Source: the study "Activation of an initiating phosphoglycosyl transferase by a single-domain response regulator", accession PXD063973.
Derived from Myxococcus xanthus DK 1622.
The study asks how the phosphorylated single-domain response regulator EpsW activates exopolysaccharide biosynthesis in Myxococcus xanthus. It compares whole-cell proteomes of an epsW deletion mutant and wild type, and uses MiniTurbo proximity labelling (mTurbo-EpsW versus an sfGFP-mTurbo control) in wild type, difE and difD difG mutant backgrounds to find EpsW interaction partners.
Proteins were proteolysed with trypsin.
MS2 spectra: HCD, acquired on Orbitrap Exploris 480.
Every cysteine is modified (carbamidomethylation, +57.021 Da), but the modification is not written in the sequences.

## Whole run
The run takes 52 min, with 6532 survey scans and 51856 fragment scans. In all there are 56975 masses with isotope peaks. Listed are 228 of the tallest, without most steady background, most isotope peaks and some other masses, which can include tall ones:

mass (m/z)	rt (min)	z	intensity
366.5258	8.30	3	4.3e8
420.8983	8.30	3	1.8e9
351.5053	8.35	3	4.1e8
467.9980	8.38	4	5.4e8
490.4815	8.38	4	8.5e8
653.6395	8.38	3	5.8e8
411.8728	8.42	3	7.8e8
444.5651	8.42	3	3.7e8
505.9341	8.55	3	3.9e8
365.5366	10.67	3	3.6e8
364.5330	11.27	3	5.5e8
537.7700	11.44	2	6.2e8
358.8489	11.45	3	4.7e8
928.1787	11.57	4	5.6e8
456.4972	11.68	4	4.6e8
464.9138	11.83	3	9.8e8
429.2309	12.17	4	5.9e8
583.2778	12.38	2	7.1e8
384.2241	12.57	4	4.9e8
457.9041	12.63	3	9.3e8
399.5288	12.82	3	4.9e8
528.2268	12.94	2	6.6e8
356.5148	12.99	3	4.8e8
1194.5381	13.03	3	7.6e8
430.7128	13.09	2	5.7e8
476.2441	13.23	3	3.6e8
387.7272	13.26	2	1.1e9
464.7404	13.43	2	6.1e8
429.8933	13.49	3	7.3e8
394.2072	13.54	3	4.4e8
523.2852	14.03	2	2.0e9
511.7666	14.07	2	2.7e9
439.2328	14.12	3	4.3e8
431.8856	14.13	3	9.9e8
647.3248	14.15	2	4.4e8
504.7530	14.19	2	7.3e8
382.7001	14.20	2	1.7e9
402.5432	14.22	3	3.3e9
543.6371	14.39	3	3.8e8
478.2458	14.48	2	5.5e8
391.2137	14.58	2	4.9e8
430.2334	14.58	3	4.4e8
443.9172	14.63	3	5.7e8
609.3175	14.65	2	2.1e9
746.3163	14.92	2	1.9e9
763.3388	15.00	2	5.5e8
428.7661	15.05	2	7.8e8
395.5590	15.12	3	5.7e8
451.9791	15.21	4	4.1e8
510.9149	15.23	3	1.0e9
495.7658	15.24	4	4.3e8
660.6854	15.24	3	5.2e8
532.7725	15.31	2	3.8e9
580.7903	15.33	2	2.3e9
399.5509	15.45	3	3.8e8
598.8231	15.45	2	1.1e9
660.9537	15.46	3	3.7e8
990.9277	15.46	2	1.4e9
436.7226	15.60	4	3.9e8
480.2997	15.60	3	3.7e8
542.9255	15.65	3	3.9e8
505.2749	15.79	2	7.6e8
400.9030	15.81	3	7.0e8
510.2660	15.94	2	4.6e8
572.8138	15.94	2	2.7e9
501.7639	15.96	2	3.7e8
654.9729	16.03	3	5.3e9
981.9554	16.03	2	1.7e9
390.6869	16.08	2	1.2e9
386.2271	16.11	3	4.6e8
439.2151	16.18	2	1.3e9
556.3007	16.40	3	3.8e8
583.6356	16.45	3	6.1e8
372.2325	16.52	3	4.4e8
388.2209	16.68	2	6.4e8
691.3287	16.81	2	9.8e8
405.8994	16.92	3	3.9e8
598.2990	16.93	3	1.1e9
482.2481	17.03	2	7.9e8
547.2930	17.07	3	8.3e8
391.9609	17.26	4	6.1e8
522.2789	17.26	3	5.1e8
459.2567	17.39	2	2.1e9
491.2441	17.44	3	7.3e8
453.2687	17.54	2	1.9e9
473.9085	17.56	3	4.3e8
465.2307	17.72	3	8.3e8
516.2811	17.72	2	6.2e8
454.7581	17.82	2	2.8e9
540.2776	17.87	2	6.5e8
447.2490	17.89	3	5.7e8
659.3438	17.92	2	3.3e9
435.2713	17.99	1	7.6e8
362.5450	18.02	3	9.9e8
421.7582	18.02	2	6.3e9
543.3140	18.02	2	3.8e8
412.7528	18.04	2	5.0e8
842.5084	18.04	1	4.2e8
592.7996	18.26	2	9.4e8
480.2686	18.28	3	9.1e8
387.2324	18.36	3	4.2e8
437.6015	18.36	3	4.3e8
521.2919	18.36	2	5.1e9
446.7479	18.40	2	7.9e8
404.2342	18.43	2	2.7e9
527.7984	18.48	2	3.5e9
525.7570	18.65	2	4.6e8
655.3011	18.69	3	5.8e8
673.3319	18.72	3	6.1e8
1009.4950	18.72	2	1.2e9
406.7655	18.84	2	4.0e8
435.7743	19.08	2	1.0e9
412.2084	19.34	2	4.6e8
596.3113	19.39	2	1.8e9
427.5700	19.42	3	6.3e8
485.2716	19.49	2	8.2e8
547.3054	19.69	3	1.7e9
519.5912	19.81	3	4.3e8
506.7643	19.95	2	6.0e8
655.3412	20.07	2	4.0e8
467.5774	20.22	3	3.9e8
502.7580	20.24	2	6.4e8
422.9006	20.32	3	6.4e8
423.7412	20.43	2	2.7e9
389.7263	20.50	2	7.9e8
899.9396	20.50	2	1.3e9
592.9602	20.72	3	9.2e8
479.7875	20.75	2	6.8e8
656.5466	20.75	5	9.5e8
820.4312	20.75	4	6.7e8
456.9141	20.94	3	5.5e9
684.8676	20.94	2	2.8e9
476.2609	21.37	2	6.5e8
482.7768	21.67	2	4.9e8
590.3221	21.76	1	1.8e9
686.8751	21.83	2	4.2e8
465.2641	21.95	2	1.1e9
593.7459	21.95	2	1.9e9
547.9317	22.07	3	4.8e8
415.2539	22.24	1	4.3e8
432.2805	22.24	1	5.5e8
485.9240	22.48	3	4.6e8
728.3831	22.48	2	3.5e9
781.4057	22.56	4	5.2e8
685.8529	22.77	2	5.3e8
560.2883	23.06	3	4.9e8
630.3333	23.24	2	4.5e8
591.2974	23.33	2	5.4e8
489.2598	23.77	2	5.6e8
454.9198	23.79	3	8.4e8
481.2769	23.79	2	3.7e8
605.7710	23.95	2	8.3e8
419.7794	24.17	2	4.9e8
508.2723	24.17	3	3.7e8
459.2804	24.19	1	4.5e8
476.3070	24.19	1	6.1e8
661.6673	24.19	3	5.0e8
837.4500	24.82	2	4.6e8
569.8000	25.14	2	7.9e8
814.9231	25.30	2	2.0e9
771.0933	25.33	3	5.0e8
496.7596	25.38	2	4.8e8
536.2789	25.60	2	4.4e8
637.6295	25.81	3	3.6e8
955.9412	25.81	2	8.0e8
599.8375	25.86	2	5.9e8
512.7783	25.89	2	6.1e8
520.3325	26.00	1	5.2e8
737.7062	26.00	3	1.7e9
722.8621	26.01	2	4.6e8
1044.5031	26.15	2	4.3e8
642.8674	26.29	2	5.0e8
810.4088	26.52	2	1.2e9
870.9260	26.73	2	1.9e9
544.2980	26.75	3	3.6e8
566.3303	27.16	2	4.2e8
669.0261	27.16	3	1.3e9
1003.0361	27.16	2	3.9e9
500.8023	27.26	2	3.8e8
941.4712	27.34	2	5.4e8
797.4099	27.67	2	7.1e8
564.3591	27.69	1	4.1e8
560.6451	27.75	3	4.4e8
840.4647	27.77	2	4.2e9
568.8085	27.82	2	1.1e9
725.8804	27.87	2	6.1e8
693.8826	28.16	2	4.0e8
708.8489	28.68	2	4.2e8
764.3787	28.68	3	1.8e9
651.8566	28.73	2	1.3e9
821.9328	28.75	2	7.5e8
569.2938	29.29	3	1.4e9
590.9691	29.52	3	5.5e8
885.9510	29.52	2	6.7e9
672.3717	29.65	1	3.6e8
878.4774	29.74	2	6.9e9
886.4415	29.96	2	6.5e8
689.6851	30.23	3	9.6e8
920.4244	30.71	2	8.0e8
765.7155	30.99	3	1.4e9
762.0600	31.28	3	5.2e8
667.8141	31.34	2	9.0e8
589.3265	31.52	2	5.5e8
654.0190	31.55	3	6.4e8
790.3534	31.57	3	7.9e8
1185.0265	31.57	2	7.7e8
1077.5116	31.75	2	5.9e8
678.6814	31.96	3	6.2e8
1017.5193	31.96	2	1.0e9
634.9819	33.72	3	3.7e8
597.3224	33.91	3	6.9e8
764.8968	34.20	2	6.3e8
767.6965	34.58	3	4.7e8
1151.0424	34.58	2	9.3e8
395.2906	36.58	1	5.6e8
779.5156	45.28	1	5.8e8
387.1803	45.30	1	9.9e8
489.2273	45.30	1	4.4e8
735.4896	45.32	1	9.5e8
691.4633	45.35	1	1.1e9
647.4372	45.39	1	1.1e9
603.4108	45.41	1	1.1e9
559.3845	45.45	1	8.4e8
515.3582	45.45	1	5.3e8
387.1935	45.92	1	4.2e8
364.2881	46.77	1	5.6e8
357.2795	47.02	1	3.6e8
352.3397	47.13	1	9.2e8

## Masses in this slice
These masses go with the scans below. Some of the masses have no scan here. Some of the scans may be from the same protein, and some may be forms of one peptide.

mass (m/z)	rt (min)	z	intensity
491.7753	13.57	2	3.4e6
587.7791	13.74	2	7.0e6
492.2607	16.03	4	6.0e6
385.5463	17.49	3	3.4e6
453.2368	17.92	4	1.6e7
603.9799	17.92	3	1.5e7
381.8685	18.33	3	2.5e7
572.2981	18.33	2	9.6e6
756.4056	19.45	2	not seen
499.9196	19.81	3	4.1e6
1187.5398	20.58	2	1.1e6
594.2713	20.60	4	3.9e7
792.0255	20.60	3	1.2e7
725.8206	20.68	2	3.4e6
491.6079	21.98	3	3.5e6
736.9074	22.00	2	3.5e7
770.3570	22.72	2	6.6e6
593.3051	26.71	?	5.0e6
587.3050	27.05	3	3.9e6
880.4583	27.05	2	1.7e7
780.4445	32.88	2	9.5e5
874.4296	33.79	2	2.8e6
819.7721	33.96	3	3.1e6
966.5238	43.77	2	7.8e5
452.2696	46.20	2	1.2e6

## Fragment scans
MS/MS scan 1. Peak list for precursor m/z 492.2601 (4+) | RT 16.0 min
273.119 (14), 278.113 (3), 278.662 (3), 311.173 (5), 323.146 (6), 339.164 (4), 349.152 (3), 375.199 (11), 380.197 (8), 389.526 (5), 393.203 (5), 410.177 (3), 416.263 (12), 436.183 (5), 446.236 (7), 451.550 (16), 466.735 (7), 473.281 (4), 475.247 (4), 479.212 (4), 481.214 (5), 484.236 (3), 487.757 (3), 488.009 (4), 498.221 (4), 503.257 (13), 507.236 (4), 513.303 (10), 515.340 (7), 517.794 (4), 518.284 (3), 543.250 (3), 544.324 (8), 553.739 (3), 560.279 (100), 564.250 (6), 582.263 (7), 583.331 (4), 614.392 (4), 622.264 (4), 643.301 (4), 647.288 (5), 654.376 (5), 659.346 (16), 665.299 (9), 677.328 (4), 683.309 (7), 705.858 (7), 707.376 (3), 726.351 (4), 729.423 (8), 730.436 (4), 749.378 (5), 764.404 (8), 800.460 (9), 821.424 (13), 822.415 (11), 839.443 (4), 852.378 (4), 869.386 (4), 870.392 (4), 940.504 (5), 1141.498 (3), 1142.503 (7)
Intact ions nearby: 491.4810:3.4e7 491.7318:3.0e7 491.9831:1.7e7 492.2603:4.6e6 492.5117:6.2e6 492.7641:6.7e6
Hits:
- RKSPSGGDFPHADVVAVAR	very strong
Interpreted peaks: b5(2+) at 278.662 | b11(3+) at 389.526 | b8(2+) at 393.203 | y4 at 416.263 | b13(3+) at 451.550 | b9(2+) at 466.735 | precursor-H2O(4+) at 487.757 | precursor-NH3(4+) at 488.009 | y5 at 515.340 | y10(2+) at 517.794 | y6 at 614.392 | y14(2+) at 705.858 | b14(2+) at 726.351 | y7 at 729.423 | y15(2+) at 749.378 | y8 at 800.460
Looks chimeric with: NAHSATTWSGQYVGGAEAR [z=4] - b3 at 323.146 | y3 at 375.199 | b4 at 410.177 | y4 at 446.236 | b5 at 481.214 | y5 at 503.257 | y6 at 560.279 | b6 at 582.263 | y7 at 659.346 | b7 at 683.309 | y8 at 822.415 | b8 at 869.386 | b11 at 1141.498

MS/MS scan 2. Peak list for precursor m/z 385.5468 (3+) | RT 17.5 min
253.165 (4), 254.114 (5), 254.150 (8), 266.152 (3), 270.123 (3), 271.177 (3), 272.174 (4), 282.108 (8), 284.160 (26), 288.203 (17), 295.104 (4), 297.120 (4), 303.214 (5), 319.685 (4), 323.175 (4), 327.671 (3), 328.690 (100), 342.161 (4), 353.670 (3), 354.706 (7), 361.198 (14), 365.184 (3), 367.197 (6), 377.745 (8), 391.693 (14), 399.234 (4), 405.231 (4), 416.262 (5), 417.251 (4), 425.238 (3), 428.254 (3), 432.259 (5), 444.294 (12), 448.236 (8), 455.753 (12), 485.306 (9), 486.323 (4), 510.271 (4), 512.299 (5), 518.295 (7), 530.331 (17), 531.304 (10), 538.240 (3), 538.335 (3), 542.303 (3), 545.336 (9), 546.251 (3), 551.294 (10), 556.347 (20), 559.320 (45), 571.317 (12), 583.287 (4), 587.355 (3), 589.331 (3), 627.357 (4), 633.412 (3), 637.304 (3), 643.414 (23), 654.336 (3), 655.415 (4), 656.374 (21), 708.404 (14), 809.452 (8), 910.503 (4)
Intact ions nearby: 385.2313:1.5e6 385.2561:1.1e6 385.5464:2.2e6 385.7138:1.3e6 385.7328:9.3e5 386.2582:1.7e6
Hits:
- MITTYLEKR	strong
Interpreted peaks: y2 at 303.214 | y5(2+) at 354.706 | y6(2+) at 405.231 | y3 at 432.259 | y7(2+) at 455.753 | y8(2+) at 512.299 | y4 at 545.336 | y5 at 708.404 | y6 at 809.452 | y7 at 910.503

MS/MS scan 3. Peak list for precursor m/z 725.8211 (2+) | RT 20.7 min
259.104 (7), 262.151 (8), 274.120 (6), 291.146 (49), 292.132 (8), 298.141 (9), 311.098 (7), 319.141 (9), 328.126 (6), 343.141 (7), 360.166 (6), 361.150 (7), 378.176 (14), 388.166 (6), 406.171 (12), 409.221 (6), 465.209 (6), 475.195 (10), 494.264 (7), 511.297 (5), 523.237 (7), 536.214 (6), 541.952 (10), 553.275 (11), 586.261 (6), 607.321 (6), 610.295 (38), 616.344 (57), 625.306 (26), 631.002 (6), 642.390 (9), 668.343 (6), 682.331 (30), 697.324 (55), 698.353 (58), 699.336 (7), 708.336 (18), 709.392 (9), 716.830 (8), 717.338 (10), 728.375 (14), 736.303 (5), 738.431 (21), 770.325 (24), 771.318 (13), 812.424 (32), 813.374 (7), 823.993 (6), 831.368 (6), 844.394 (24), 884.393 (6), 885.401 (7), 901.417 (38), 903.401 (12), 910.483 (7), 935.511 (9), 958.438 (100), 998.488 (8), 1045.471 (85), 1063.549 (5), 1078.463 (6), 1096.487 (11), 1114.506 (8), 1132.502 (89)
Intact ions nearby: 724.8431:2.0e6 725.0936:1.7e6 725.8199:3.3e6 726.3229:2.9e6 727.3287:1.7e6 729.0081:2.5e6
Hits:
- GGGFSSGGFSGGSFSR	very strong
Interpreted peaks: y2 at 262.151 | a4 at 291.146 | b4 at 319.141 | a5 at 378.176 | b5-H2O at 388.166 | b5 at 406.171 | y3 at 409.221 | b6-H2O at 475.195 | y11(2+) at 523.237 | y5 at 553.275 | y6 at 610.295 | y7 at 697.324 | b9-H2O at 736.303 | y8 at 844.394 | y9-NH3 at 884.393 | y9 at 901.417 | y10 at 958.438 | y11 at 1045.471 | y12 at 1132.502

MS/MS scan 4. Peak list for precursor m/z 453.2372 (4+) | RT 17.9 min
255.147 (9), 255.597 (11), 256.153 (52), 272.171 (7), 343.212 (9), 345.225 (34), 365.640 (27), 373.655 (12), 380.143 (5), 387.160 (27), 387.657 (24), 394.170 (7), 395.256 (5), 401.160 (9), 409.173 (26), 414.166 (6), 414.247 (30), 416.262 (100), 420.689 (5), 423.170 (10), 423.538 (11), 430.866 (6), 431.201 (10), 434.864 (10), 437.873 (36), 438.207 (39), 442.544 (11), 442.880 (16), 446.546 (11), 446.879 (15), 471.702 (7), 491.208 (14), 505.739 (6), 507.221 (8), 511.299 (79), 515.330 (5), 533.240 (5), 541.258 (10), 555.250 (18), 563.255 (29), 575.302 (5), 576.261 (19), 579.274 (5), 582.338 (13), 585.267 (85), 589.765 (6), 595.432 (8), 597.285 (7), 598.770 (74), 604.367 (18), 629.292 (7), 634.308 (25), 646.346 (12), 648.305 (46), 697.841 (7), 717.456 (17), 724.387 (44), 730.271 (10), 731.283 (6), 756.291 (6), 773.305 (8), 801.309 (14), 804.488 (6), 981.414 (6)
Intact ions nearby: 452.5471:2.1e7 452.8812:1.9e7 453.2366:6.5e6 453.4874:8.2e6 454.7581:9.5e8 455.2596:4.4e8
Compared with scan 1, the neutral mass is about 156.09 Da lighter. The peaks in common include scan 1's y4 and y5. Shifted by that mass, divided by the ion's charge: that scan's b14(2+) to 648.305 (b13(2+) here).
Hits:
- KSPSGGDFPHADVVAVAR	strong
Interpreted peaks: y3 at 345.225 | internal PSGGD at 414.166 | y4 at 416.262 | b10(2+) at 505.739 | y5 at 515.330 | b11(2+) at 541.258 | b12-H2O(2+) at 589.765 | b12(2+) at 598.770 | b7 at 629.292 | b13(2+) at 648.305 | b14(2+) at 697.841

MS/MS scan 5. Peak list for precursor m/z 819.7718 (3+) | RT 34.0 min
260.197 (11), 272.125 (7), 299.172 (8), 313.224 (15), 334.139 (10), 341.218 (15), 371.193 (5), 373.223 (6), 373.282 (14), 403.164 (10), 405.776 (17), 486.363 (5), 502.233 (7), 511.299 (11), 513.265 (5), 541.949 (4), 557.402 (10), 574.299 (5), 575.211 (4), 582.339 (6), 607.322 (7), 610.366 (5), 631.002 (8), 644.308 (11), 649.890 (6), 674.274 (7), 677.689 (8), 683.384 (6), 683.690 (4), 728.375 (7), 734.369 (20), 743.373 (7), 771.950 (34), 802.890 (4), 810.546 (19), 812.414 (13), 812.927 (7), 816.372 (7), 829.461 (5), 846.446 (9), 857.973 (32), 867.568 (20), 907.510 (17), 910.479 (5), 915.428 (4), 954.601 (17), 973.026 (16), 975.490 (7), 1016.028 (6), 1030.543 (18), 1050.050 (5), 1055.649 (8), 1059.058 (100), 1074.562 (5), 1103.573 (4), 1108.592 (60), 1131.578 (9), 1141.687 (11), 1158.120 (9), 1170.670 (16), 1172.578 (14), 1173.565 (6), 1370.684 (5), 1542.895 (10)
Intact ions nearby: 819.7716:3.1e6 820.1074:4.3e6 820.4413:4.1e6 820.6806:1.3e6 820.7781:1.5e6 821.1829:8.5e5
Hits:
- AAVVGDMVGDPFKDTSGPGVAILIK	very strong
Interpreted peaks: y2 at 260.197 | internal VGD at 272.125 | a4 at 313.224 | b4 at 341.218 | internal VVGD at 371.193 | internal PFK at 373.223 | y3 at 373.282 | internal VGDM at 403.164 | y8(2+) at 405.776 | y4 at 486.363 | b6 at 513.265 | y5 at 557.402 | b7 at 644.308 | y13(2+) at 649.890 | b8 at 743.373 | y15(2+) at 771.950 | y8 at 810.546 | y16(2+) at 829.461 | y17(2+) at 857.973 | y9 at 867.568 | y18(2+) at 907.510 | b10 at 915.428 | y10 at 954.601 | y19(2+) at 973.026 | y20(2+) at 1030.543 | y21-H2O(2+) at 1050.050 | y11 at 1055.649 | y21(2+) at 1059.058 | y22(2+) at 1108.592 | y23(2+) at 1158.120 | y12 at 1170.670 | y15 at 1542.895
Looks chimeric with: RGQGPETTIVHHAAPAPVAASVGVEYTAPAAPR [z=4] - y5 at 511.299 | y6 at 582.339 | y7 at 683.384 | y8 at 846.446 | y9 at 975.490 | y10 at 1074.562 | y11 at 1131.578

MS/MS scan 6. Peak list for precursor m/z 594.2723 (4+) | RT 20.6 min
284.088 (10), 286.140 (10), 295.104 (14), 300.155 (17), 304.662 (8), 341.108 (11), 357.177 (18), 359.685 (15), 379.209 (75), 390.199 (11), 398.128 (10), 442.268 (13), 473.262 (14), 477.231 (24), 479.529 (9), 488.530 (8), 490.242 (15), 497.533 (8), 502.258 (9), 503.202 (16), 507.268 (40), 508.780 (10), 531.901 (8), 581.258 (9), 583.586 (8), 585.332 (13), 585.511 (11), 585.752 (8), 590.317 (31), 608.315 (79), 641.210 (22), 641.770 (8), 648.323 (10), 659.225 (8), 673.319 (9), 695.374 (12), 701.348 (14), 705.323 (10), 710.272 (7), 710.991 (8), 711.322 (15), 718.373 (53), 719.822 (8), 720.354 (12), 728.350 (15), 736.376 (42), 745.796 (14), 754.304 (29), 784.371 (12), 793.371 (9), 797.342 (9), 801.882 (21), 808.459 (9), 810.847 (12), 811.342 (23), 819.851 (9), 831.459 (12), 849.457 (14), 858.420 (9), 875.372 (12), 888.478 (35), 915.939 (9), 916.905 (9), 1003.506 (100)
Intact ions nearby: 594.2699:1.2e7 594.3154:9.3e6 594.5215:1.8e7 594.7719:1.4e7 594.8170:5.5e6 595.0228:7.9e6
Hits:
- QDGGGEDLFCHHTAIQTQGFR	very strong
Interpreted peaks: b3-NH3 at 284.088 | y5(2+) at 304.662 | b4-NH3 at 341.108 | y6-H2O(2+) at 359.685 | y3 at 379.209 | b5-NH3 at 398.128 | y4-NH3 at 490.242 | y4 at 507.268 | y5 at 608.315 | b7-H2O at 641.210 | b7 at 659.225 | y19(3+) at 710.991 | y19(3+) isotope at 711.322 | y12(2+) at 728.350 | y6 at 736.376 | b8-H2O at 754.304 | y13-NH3(2+) at 793.371 | y13(2+) at 801.882 | b15-H2O(2+) at 810.847 | b15-NH3(2+) at 811.342 | b15(2+) at 819.851 | y7 at 849.457 | y14(2+) at 858.420 | b16-NH3(2+) at 875.372 | y15(2+) at 915.939

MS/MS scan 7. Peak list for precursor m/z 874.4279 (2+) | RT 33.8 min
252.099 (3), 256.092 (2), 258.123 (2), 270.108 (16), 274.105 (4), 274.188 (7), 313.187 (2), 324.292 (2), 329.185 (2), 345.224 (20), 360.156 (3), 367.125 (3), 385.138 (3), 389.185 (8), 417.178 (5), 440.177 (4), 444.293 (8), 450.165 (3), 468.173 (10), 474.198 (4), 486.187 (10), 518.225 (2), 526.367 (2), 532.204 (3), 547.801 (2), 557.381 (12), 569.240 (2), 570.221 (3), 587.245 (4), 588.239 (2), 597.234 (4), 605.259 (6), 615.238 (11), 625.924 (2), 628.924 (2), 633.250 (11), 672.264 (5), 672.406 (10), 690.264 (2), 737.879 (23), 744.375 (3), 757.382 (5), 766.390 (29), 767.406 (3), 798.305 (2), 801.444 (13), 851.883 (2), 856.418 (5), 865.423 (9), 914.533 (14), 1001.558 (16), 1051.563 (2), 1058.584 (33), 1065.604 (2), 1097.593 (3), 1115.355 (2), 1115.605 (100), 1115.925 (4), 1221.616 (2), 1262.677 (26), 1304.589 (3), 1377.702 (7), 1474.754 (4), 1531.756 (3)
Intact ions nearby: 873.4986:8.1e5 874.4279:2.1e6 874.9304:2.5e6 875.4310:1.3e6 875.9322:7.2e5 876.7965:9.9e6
Hits:
- TDGPDFGGSLEDLVAVR	very strong
Interpreted peaks: b3-H2O at 256.092 | internal DGP at 270.108 | b3 at 274.105 | y2 at 274.188 | y3 at 345.224 | internal PDF at 360.156 | internal DGPD at 385.138 | internal GPDF at 417.178 | y4 at 444.293 | b5-H2O at 468.173 | internal PDFGG at 474.198 | b5 at 486.187 | y5 at 557.381 | a6 at 605.259 | b6-H2O at 615.238 | b6 at 633.250 | b7-H2O at 672.264 | y6 at 672.406 | b7 at 690.264 | y14(2+) at 737.879 | y15-H2O(2+) at 757.382 | y15(2+) at 766.390 | y7 at 801.444 | precursor-H2O(2+) at 865.423 | y8 at 914.533 | y9 at 1001.558 | y10 at 1058.584 | y11-H2O at 1097.593 | y11 at 1115.605 | y12 at 1262.677 | y13 at 1377.702 | y14 at 1474.754 | y15 at 1531.756

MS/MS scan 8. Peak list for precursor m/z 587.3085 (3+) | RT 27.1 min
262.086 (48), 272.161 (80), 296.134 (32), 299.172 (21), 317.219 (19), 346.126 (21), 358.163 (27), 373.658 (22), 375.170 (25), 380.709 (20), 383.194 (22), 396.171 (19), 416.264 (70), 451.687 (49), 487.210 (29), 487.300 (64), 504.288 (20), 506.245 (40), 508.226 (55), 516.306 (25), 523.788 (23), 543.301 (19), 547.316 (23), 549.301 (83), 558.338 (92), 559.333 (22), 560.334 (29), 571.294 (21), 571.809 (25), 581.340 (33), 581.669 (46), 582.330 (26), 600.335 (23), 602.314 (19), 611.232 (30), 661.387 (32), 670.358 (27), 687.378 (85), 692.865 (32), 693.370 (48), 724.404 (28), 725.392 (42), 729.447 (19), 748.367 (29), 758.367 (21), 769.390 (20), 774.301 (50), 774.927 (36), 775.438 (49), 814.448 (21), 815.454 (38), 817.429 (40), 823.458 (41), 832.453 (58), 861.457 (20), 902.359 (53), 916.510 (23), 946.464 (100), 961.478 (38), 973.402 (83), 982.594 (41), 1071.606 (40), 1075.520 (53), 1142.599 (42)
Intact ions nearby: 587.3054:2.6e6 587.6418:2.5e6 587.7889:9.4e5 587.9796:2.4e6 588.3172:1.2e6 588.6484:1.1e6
Hits:
- AITDELDAVGNTTAAIGK	strong
Interpreted peaks: y6-NH3(2+) at 272.161 | y3 at 317.219 | b4-H2O at 383.194 | y6 at 560.334 | y7 at 661.387 | b7 at 758.367 | y8 at 775.438 | y9-H2O at 814.448 | y9 at 832.453

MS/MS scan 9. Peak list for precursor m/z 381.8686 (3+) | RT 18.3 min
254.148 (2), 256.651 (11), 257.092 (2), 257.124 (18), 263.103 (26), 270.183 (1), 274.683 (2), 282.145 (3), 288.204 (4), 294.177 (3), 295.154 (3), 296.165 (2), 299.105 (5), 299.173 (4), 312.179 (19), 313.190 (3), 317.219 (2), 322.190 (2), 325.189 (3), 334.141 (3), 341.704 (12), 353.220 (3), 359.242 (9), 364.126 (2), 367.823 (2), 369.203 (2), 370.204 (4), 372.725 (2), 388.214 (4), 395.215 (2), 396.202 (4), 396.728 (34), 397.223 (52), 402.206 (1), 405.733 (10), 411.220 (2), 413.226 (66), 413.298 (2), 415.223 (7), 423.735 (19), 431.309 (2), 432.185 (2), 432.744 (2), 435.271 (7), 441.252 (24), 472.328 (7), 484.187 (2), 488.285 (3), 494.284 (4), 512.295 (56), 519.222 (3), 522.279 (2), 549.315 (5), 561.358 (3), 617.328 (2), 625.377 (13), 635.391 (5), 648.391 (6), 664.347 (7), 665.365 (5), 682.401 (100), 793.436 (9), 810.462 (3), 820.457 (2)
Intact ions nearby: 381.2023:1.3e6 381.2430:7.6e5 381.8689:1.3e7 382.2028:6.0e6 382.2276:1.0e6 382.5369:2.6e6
Hits:
- DFAQGLVTHR	very strong
Interpreted peaks: y4(2+) at 256.651 | internal AQG at 257.124 | b2 at 263.103 | internal GLV at 270.183 | y2-NH3 at 295.154 | internal QGL at 299.173 | y2 at 312.179 | y5(2+) at 313.190 | b3 at 334.141 | y6(2+) at 341.704 | y3-H2O at 395.215 | y3-NH3 at 396.202 | y7-H2O(2+) at 396.728 | y7-NH3(2+) at 397.223 | y7(2+) at 405.733 | y3 at 413.226 | y8(2+) at 441.252 | y4-H2O at 494.284 | y4 at 512.295 | b5 at 519.222 | y5 at 625.377 | y6 at 682.401 | y7-NH3 at 793.436 | y7 at 810.462

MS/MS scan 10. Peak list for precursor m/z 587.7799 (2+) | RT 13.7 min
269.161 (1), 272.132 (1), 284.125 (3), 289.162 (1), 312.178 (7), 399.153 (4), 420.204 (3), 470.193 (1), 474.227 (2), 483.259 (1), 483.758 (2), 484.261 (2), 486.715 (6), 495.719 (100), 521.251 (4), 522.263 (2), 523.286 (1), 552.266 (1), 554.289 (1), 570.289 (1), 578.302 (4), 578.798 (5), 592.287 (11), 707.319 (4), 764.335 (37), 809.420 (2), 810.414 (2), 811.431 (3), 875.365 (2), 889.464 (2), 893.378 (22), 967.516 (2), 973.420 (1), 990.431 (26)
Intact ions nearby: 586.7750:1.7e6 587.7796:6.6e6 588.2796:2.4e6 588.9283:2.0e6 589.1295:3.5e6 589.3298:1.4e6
Hits:
- ALPEGDATMNR	very strong
Interpreted peaks: y2-NH3 at 272.132 | internal PEG at 284.125 | y2 at 289.162 | internal PEGD at 399.153 | y3 at 420.204 | y9-H2O(2+) at 486.715 | y9(2+) at 495.719 | y4 at 521.251 | y10(2+) at 552.266 | y5 at 592.287 | y6 at 707.319 | y7 at 764.335 | y8-H2O at 875.365 | y8 at 893.378 | y9 at 990.431

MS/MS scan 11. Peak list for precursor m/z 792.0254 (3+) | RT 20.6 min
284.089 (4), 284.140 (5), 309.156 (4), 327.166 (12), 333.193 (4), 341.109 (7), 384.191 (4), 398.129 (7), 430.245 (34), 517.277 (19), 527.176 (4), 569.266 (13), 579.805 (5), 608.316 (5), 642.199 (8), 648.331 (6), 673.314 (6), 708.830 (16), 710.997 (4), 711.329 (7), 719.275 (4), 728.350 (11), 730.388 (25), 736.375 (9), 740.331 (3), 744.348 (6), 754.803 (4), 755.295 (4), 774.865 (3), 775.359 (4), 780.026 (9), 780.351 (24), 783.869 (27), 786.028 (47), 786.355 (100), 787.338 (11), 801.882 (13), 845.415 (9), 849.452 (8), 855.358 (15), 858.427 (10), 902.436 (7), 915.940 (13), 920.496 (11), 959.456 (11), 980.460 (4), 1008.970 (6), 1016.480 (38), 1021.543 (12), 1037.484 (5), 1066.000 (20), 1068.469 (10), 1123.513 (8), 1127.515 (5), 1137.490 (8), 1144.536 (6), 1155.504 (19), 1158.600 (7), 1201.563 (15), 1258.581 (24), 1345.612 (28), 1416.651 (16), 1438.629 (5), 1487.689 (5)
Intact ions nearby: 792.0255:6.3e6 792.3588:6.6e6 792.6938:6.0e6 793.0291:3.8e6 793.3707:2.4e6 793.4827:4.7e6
Same neutral mass as scan 6, at another charge and at about the same time. Recurring here: scan 6's y5, y6, y7, y12(2+), y13(2+), y14(2+), y15(2+) and y19(3+).
Hits:
- QDGGGEDLFCHHTAIQTQGFR	very strong
Interpreted peaks: b3-NH3 at 284.089 | b4-NH3 at 341.109 | b5-NH3 at 398.129 | b6-NH3 at 527.176 | y10(2+) at 579.805 | y5 at 608.316 | b7-NH3 at 642.199 | y11(2+) at 648.331 | y19(3+) at 710.997 | y19(3+) isotope at 711.329 | b13-NH3(2+) at 719.275 | y12(2+) at 728.350 | y6 at 736.375 | b14-NH3(2+) at 754.803 | precursor-H2O(3+) at 786.028 | precursor-NH3(3+) at 786.355 | y13(2+) at 801.882 | y7 at 849.452 | y14(2+) at 858.427 | y15(2+) at 915.940 | y8 at 920.496 | y16(2+) at 980.460 | y17(2+) at 1008.970 | y9 at 1021.543 | y18(2+) at 1037.484 | y19(2+) at 1066.000 | y20(2+) at 1123.513 | y10 at 1158.600

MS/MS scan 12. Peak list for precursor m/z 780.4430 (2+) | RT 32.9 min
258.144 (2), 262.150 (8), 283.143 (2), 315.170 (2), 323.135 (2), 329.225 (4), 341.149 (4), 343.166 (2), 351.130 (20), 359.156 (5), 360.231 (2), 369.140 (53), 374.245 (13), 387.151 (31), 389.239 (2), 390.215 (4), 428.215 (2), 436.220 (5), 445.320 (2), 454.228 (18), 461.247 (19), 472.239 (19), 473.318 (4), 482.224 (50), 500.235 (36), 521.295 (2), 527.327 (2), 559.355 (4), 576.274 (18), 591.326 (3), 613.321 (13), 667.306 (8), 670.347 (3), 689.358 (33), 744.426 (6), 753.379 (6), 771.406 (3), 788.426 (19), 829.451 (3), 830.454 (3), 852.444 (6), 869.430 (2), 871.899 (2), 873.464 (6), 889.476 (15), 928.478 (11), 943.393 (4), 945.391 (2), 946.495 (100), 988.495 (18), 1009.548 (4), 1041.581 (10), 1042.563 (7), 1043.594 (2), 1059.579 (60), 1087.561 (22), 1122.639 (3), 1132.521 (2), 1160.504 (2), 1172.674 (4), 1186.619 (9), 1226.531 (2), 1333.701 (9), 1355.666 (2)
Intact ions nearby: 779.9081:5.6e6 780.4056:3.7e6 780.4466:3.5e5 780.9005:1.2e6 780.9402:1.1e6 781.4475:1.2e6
Hits:
- LLFVVDEGQGLIEK	strong
Interpreted peaks: y2-H2O at 258.144 | b3 at 374.245 | y3 at 389.239 | a4 at 445.320 | b4 at 473.318 | y7 at 744.426 | b8 at 873.464 | y9 at 988.495 | y10 at 1087.561 | y11 at 1186.619 | y12 at 1333.701

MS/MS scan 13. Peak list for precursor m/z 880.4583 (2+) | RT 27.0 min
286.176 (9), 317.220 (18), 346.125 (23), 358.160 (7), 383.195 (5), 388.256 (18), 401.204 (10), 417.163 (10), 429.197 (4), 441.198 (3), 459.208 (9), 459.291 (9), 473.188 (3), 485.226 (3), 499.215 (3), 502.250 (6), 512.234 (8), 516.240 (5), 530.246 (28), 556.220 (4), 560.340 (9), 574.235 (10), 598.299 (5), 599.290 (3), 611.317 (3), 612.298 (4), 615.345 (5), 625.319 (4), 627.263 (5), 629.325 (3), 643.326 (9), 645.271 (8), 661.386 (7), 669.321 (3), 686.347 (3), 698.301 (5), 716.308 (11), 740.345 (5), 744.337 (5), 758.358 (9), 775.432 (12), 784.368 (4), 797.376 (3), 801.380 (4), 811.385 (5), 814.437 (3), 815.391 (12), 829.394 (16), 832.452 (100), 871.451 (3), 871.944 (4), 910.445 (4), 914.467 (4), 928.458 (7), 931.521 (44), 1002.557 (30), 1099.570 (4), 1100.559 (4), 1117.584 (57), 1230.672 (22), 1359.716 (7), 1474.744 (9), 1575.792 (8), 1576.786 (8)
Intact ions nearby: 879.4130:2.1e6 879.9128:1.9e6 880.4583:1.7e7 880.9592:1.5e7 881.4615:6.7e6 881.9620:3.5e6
The same neutral mass as scan 8, in a different charge state and at about the same time. Recurring here: that scan's b7, y3, y6, y7, y8 and y9.
Hits:
- AITDELDAVGNTTAAIGK	very strong
Interpreted peaks: b3 at 286.176 | y3 at 317.220 | internal TDE at 346.125 | internal DEL at 358.160 | b4-H2O at 383.195 | y4 at 388.256 | b4 at 401.204 | internal ELDA at 429.197 | internal ITDE at 459.208 | y5 at 459.291 | internal DELD at 473.188 | a5 at 502.250 | b5-H2O at 512.234 | b5 at 530.246 | y6 at 560.340 | b6-H2O at 625.319 | b6 at 643.326 | y7 at 661.386 | b7-H2O at 740.345 | b7 at 758.358 | y8 at 775.432 | b8-H2O at 811.385 | y9-H2O at 814.437 | b8 at 829.394 | y9 at 832.452 | precursor-H2O(2+) at 871.451 | precursor-NH3(2+) at 871.944 | b9-H2O at 910.445 | b9 at 928.458 | y10 at 931.521 | y11 at 1002.557 | y12-H2O at 1099.570 | y12-NH3 at 1100.559 | y12 at 1117.584 | y13 at 1230.672 | y14 at 1359.716 | y15 at 1474.744 | y16 at 1575.792 | y16 isotope at 1576.786

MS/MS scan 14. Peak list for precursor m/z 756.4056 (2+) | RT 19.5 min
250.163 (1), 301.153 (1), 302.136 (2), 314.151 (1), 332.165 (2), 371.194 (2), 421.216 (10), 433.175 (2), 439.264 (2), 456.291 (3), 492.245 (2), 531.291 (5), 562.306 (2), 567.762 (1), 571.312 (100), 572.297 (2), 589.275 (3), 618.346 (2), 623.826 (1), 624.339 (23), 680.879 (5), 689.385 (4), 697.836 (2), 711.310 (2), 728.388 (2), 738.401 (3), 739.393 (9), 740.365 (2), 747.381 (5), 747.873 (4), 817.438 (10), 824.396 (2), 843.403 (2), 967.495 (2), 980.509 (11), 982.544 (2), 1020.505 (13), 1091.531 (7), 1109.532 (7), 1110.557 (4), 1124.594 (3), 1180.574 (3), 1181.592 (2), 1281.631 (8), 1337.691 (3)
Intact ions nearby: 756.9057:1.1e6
Hits: unassigned

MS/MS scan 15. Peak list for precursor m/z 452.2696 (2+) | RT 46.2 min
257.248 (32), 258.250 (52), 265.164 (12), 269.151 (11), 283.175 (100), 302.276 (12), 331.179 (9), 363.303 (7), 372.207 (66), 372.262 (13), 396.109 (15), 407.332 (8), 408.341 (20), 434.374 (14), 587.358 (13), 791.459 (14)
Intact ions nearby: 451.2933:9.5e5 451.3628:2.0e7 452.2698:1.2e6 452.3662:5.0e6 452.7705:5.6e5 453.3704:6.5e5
Hits: no peptide assigned

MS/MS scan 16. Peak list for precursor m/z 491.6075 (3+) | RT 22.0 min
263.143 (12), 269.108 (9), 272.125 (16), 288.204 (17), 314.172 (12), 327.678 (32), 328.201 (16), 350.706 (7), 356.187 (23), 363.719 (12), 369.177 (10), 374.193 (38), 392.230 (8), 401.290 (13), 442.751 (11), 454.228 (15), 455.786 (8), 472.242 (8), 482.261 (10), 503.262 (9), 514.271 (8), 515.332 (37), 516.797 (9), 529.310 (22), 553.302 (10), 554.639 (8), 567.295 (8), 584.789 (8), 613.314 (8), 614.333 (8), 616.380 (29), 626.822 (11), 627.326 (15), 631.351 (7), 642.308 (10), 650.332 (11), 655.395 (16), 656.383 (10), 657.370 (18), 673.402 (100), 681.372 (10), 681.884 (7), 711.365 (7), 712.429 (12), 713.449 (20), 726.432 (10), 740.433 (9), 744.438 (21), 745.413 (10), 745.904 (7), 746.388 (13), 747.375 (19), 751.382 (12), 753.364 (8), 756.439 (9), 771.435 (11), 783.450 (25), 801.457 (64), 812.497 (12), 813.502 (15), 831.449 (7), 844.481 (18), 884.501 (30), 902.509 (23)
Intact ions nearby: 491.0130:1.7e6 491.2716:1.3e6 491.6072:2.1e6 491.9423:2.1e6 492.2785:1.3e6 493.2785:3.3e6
Hits:
- IAEASVTGAGTNLIR	very strong
Interpreted peaks: internal AEA at 272.125 | y2 at 288.204 | b3 at 314.172 | y6-H2O(2+) at 328.201 | y7-H2O(2+) at 363.719 | y8-H2O(2+) at 392.230 | y3 at 401.290 | y9-H2O(2+) at 442.751 | b5-H2O at 454.228 | b5 at 472.242 | y4 at 515.332 | b6-H2O at 553.302 | y5 at 616.380 | y6-H2O at 655.395 | y6 at 673.402 | b8-H2O at 711.365 | y7-H2O at 726.432 | y7 at 744.438 | y8-H2O at 783.450 | y8 at 801.457 | y9-H2O at 884.501 | y9 at 902.509

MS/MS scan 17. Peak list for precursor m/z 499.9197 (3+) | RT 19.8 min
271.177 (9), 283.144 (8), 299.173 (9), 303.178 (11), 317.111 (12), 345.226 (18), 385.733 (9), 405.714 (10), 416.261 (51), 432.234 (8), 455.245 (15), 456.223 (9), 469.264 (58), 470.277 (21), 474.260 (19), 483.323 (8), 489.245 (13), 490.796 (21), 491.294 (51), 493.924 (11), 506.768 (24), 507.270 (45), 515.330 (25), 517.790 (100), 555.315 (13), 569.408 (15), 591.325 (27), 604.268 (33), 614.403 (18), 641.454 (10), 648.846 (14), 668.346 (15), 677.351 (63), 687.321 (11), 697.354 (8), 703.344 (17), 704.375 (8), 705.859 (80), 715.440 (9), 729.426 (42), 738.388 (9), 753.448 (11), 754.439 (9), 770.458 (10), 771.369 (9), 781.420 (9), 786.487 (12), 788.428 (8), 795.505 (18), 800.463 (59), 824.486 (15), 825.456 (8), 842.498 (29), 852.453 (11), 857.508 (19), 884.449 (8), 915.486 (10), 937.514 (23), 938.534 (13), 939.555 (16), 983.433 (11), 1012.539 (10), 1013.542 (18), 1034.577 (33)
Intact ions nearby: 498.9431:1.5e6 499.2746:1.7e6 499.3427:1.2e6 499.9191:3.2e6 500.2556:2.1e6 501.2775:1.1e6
Compared with scan 4, this peptide measures about 312.18 Da lighter. Shared peaks include that scan's y3, y4 and y5. Shifted by that mass: scan 4's b7 to 317.111 (b4 here).
Hits:
- SGGDFPHADVVAVAR	very strong
Interpreted peaks: b4 at 317.111 | y3 at 345.226 | y4 at 416.261 | y9(2+) at 469.264 | precursor-H2O(3+) at 493.924 | y5 at 515.330 | y10(2+) at 517.790 | y11(2+) at 591.325 | y6 at 614.403 | y12(2+) at 648.846 | y13-H2O(2+) at 668.346 | y13(2+) at 677.351 | y14-NH3(2+) at 697.354 | y14(2+) at 705.859 | y7 at 729.426 | y8 at 800.463 | y9 at 937.514 | b10 at 983.433 | y10 at 1034.577

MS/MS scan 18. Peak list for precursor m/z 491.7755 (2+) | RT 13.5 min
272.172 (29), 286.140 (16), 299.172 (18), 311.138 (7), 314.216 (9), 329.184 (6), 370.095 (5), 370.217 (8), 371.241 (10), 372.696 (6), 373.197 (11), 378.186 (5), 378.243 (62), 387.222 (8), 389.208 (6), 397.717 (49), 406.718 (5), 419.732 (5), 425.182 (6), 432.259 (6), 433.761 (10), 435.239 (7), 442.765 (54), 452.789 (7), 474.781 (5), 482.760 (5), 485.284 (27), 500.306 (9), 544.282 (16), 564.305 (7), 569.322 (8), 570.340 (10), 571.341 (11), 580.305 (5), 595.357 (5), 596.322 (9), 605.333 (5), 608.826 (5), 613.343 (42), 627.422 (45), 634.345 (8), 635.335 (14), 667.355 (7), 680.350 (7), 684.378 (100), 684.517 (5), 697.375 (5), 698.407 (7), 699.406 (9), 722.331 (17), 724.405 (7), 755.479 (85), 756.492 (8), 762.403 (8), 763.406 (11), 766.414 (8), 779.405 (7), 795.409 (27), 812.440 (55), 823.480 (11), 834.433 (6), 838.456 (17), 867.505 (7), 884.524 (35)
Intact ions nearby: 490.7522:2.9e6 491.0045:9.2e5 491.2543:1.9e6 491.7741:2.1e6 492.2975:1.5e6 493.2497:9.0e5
Hits:
- GLQAQNVRP	very strong
Interpreted peaks: y2 at 272.172 | b3 at 299.172 | y3 at 371.241 | y4 at 485.284 | y5-NH3 at 596.322 | y5 at 613.343 | y6-NH3 at 667.355 | y6 at 684.378 | y7-NH3 at 795.409 | y7 at 812.440

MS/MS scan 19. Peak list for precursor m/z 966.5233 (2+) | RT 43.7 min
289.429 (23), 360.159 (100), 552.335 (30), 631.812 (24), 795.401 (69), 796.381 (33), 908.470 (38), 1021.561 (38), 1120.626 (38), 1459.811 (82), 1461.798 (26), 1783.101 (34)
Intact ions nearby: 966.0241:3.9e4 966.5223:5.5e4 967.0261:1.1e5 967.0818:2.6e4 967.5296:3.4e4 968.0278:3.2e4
Hits:
- LMDLPLEVILPFSSTEK	strong
Interpreted peaks: b3 at 360.159 | y8 at 908.470 | y9 at 1021.561 | y10 at 1120.626 | y13 at 1459.811

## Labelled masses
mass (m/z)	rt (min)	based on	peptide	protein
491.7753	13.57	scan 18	GLQAQNVRP	Cold-shock protein, CspA family (Q1D730)
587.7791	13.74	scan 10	ALPEGDATMNR	hppA
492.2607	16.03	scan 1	RKSPSGGDFPHADVVAVAR	trpC
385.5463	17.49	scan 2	MITTYLEKR	engB
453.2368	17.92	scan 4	KSPSGGDFPHADVVAVAR	trpC
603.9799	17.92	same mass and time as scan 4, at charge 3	KSPSGGDFPHADVVAVAR	trpC
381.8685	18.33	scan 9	DFAQGLVTHR	trpC
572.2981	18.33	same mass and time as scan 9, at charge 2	DFAQGLVTHR	trpC
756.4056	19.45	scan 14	no label	-
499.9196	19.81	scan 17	SGGDFPHADVVAVAR	trpC
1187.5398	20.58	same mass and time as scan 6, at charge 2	QDGGGEDLFCHHTAIQTQGFR	Cold-shock protein, CspA family (Q1D730)
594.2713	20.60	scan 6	QDGGGEDLFCHHTAIQTQGFR	Cold-shock protein, CspA family (Q1D730)
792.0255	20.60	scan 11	QDGGGEDLFCHHTAIQTQGFR	Cold-shock protein, CspA family (Q1D730)
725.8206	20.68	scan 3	GGGFSSGGFSGGSFSR	KRT10 of Homo sapiens (or a close relative), a contaminant
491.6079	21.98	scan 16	IAEASVTGAGTNLIR	hppA
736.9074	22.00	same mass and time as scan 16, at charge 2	IAEASVTGAGTNLIR	hppA
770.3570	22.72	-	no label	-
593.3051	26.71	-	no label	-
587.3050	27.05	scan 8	AITDELDAVGNTTAAIGK	hppA
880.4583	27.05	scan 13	AITDELDAVGNTTAAIGK	hppA
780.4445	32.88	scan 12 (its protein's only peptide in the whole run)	LLFVVDEGQGLIEK	Cupin domain protein (Q1D6M6) (rests on one peptide)
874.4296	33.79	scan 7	TDGPDFGGSLEDLVAVR	trpC
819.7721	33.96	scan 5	AAVVGDMVGDPFKDTSGPGVAILIK	hppA
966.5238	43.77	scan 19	LMDLPLEVILPFSSTEK	engB
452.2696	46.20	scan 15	no label	-

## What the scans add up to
- Scans 1, 4, 7, 9 and 17: 5 peptides of Indole-3-glycerol phosphate synthase (trpC, Q1CZH5). These scans cover residues 34-43, 56-74 and 88-104 of its 262 residues.
- Scans 2 and 19: 2 peptides of Probable GTP-binding protein EngB (engB, Q1D7Z0). These scans cover residues 103-111 and 170-186 of its 206 residues.
- Scans 5, 8, 10, 13 and 16: 4 peptides of Putative K(+)-stimulated pyrophosphate-energized sodium pump (hppA, Q1DBQ0). These scans cover residues 35-45, 365-379, 453-470 and 652-676 of its 692 residues.
- Scans 6, 11 and 18: 2 peptides of Cold-shock protein, CspA family (MXAN_3345, Q1D730). These scans cover residues 20-40 and 58-66 of its 67 residues.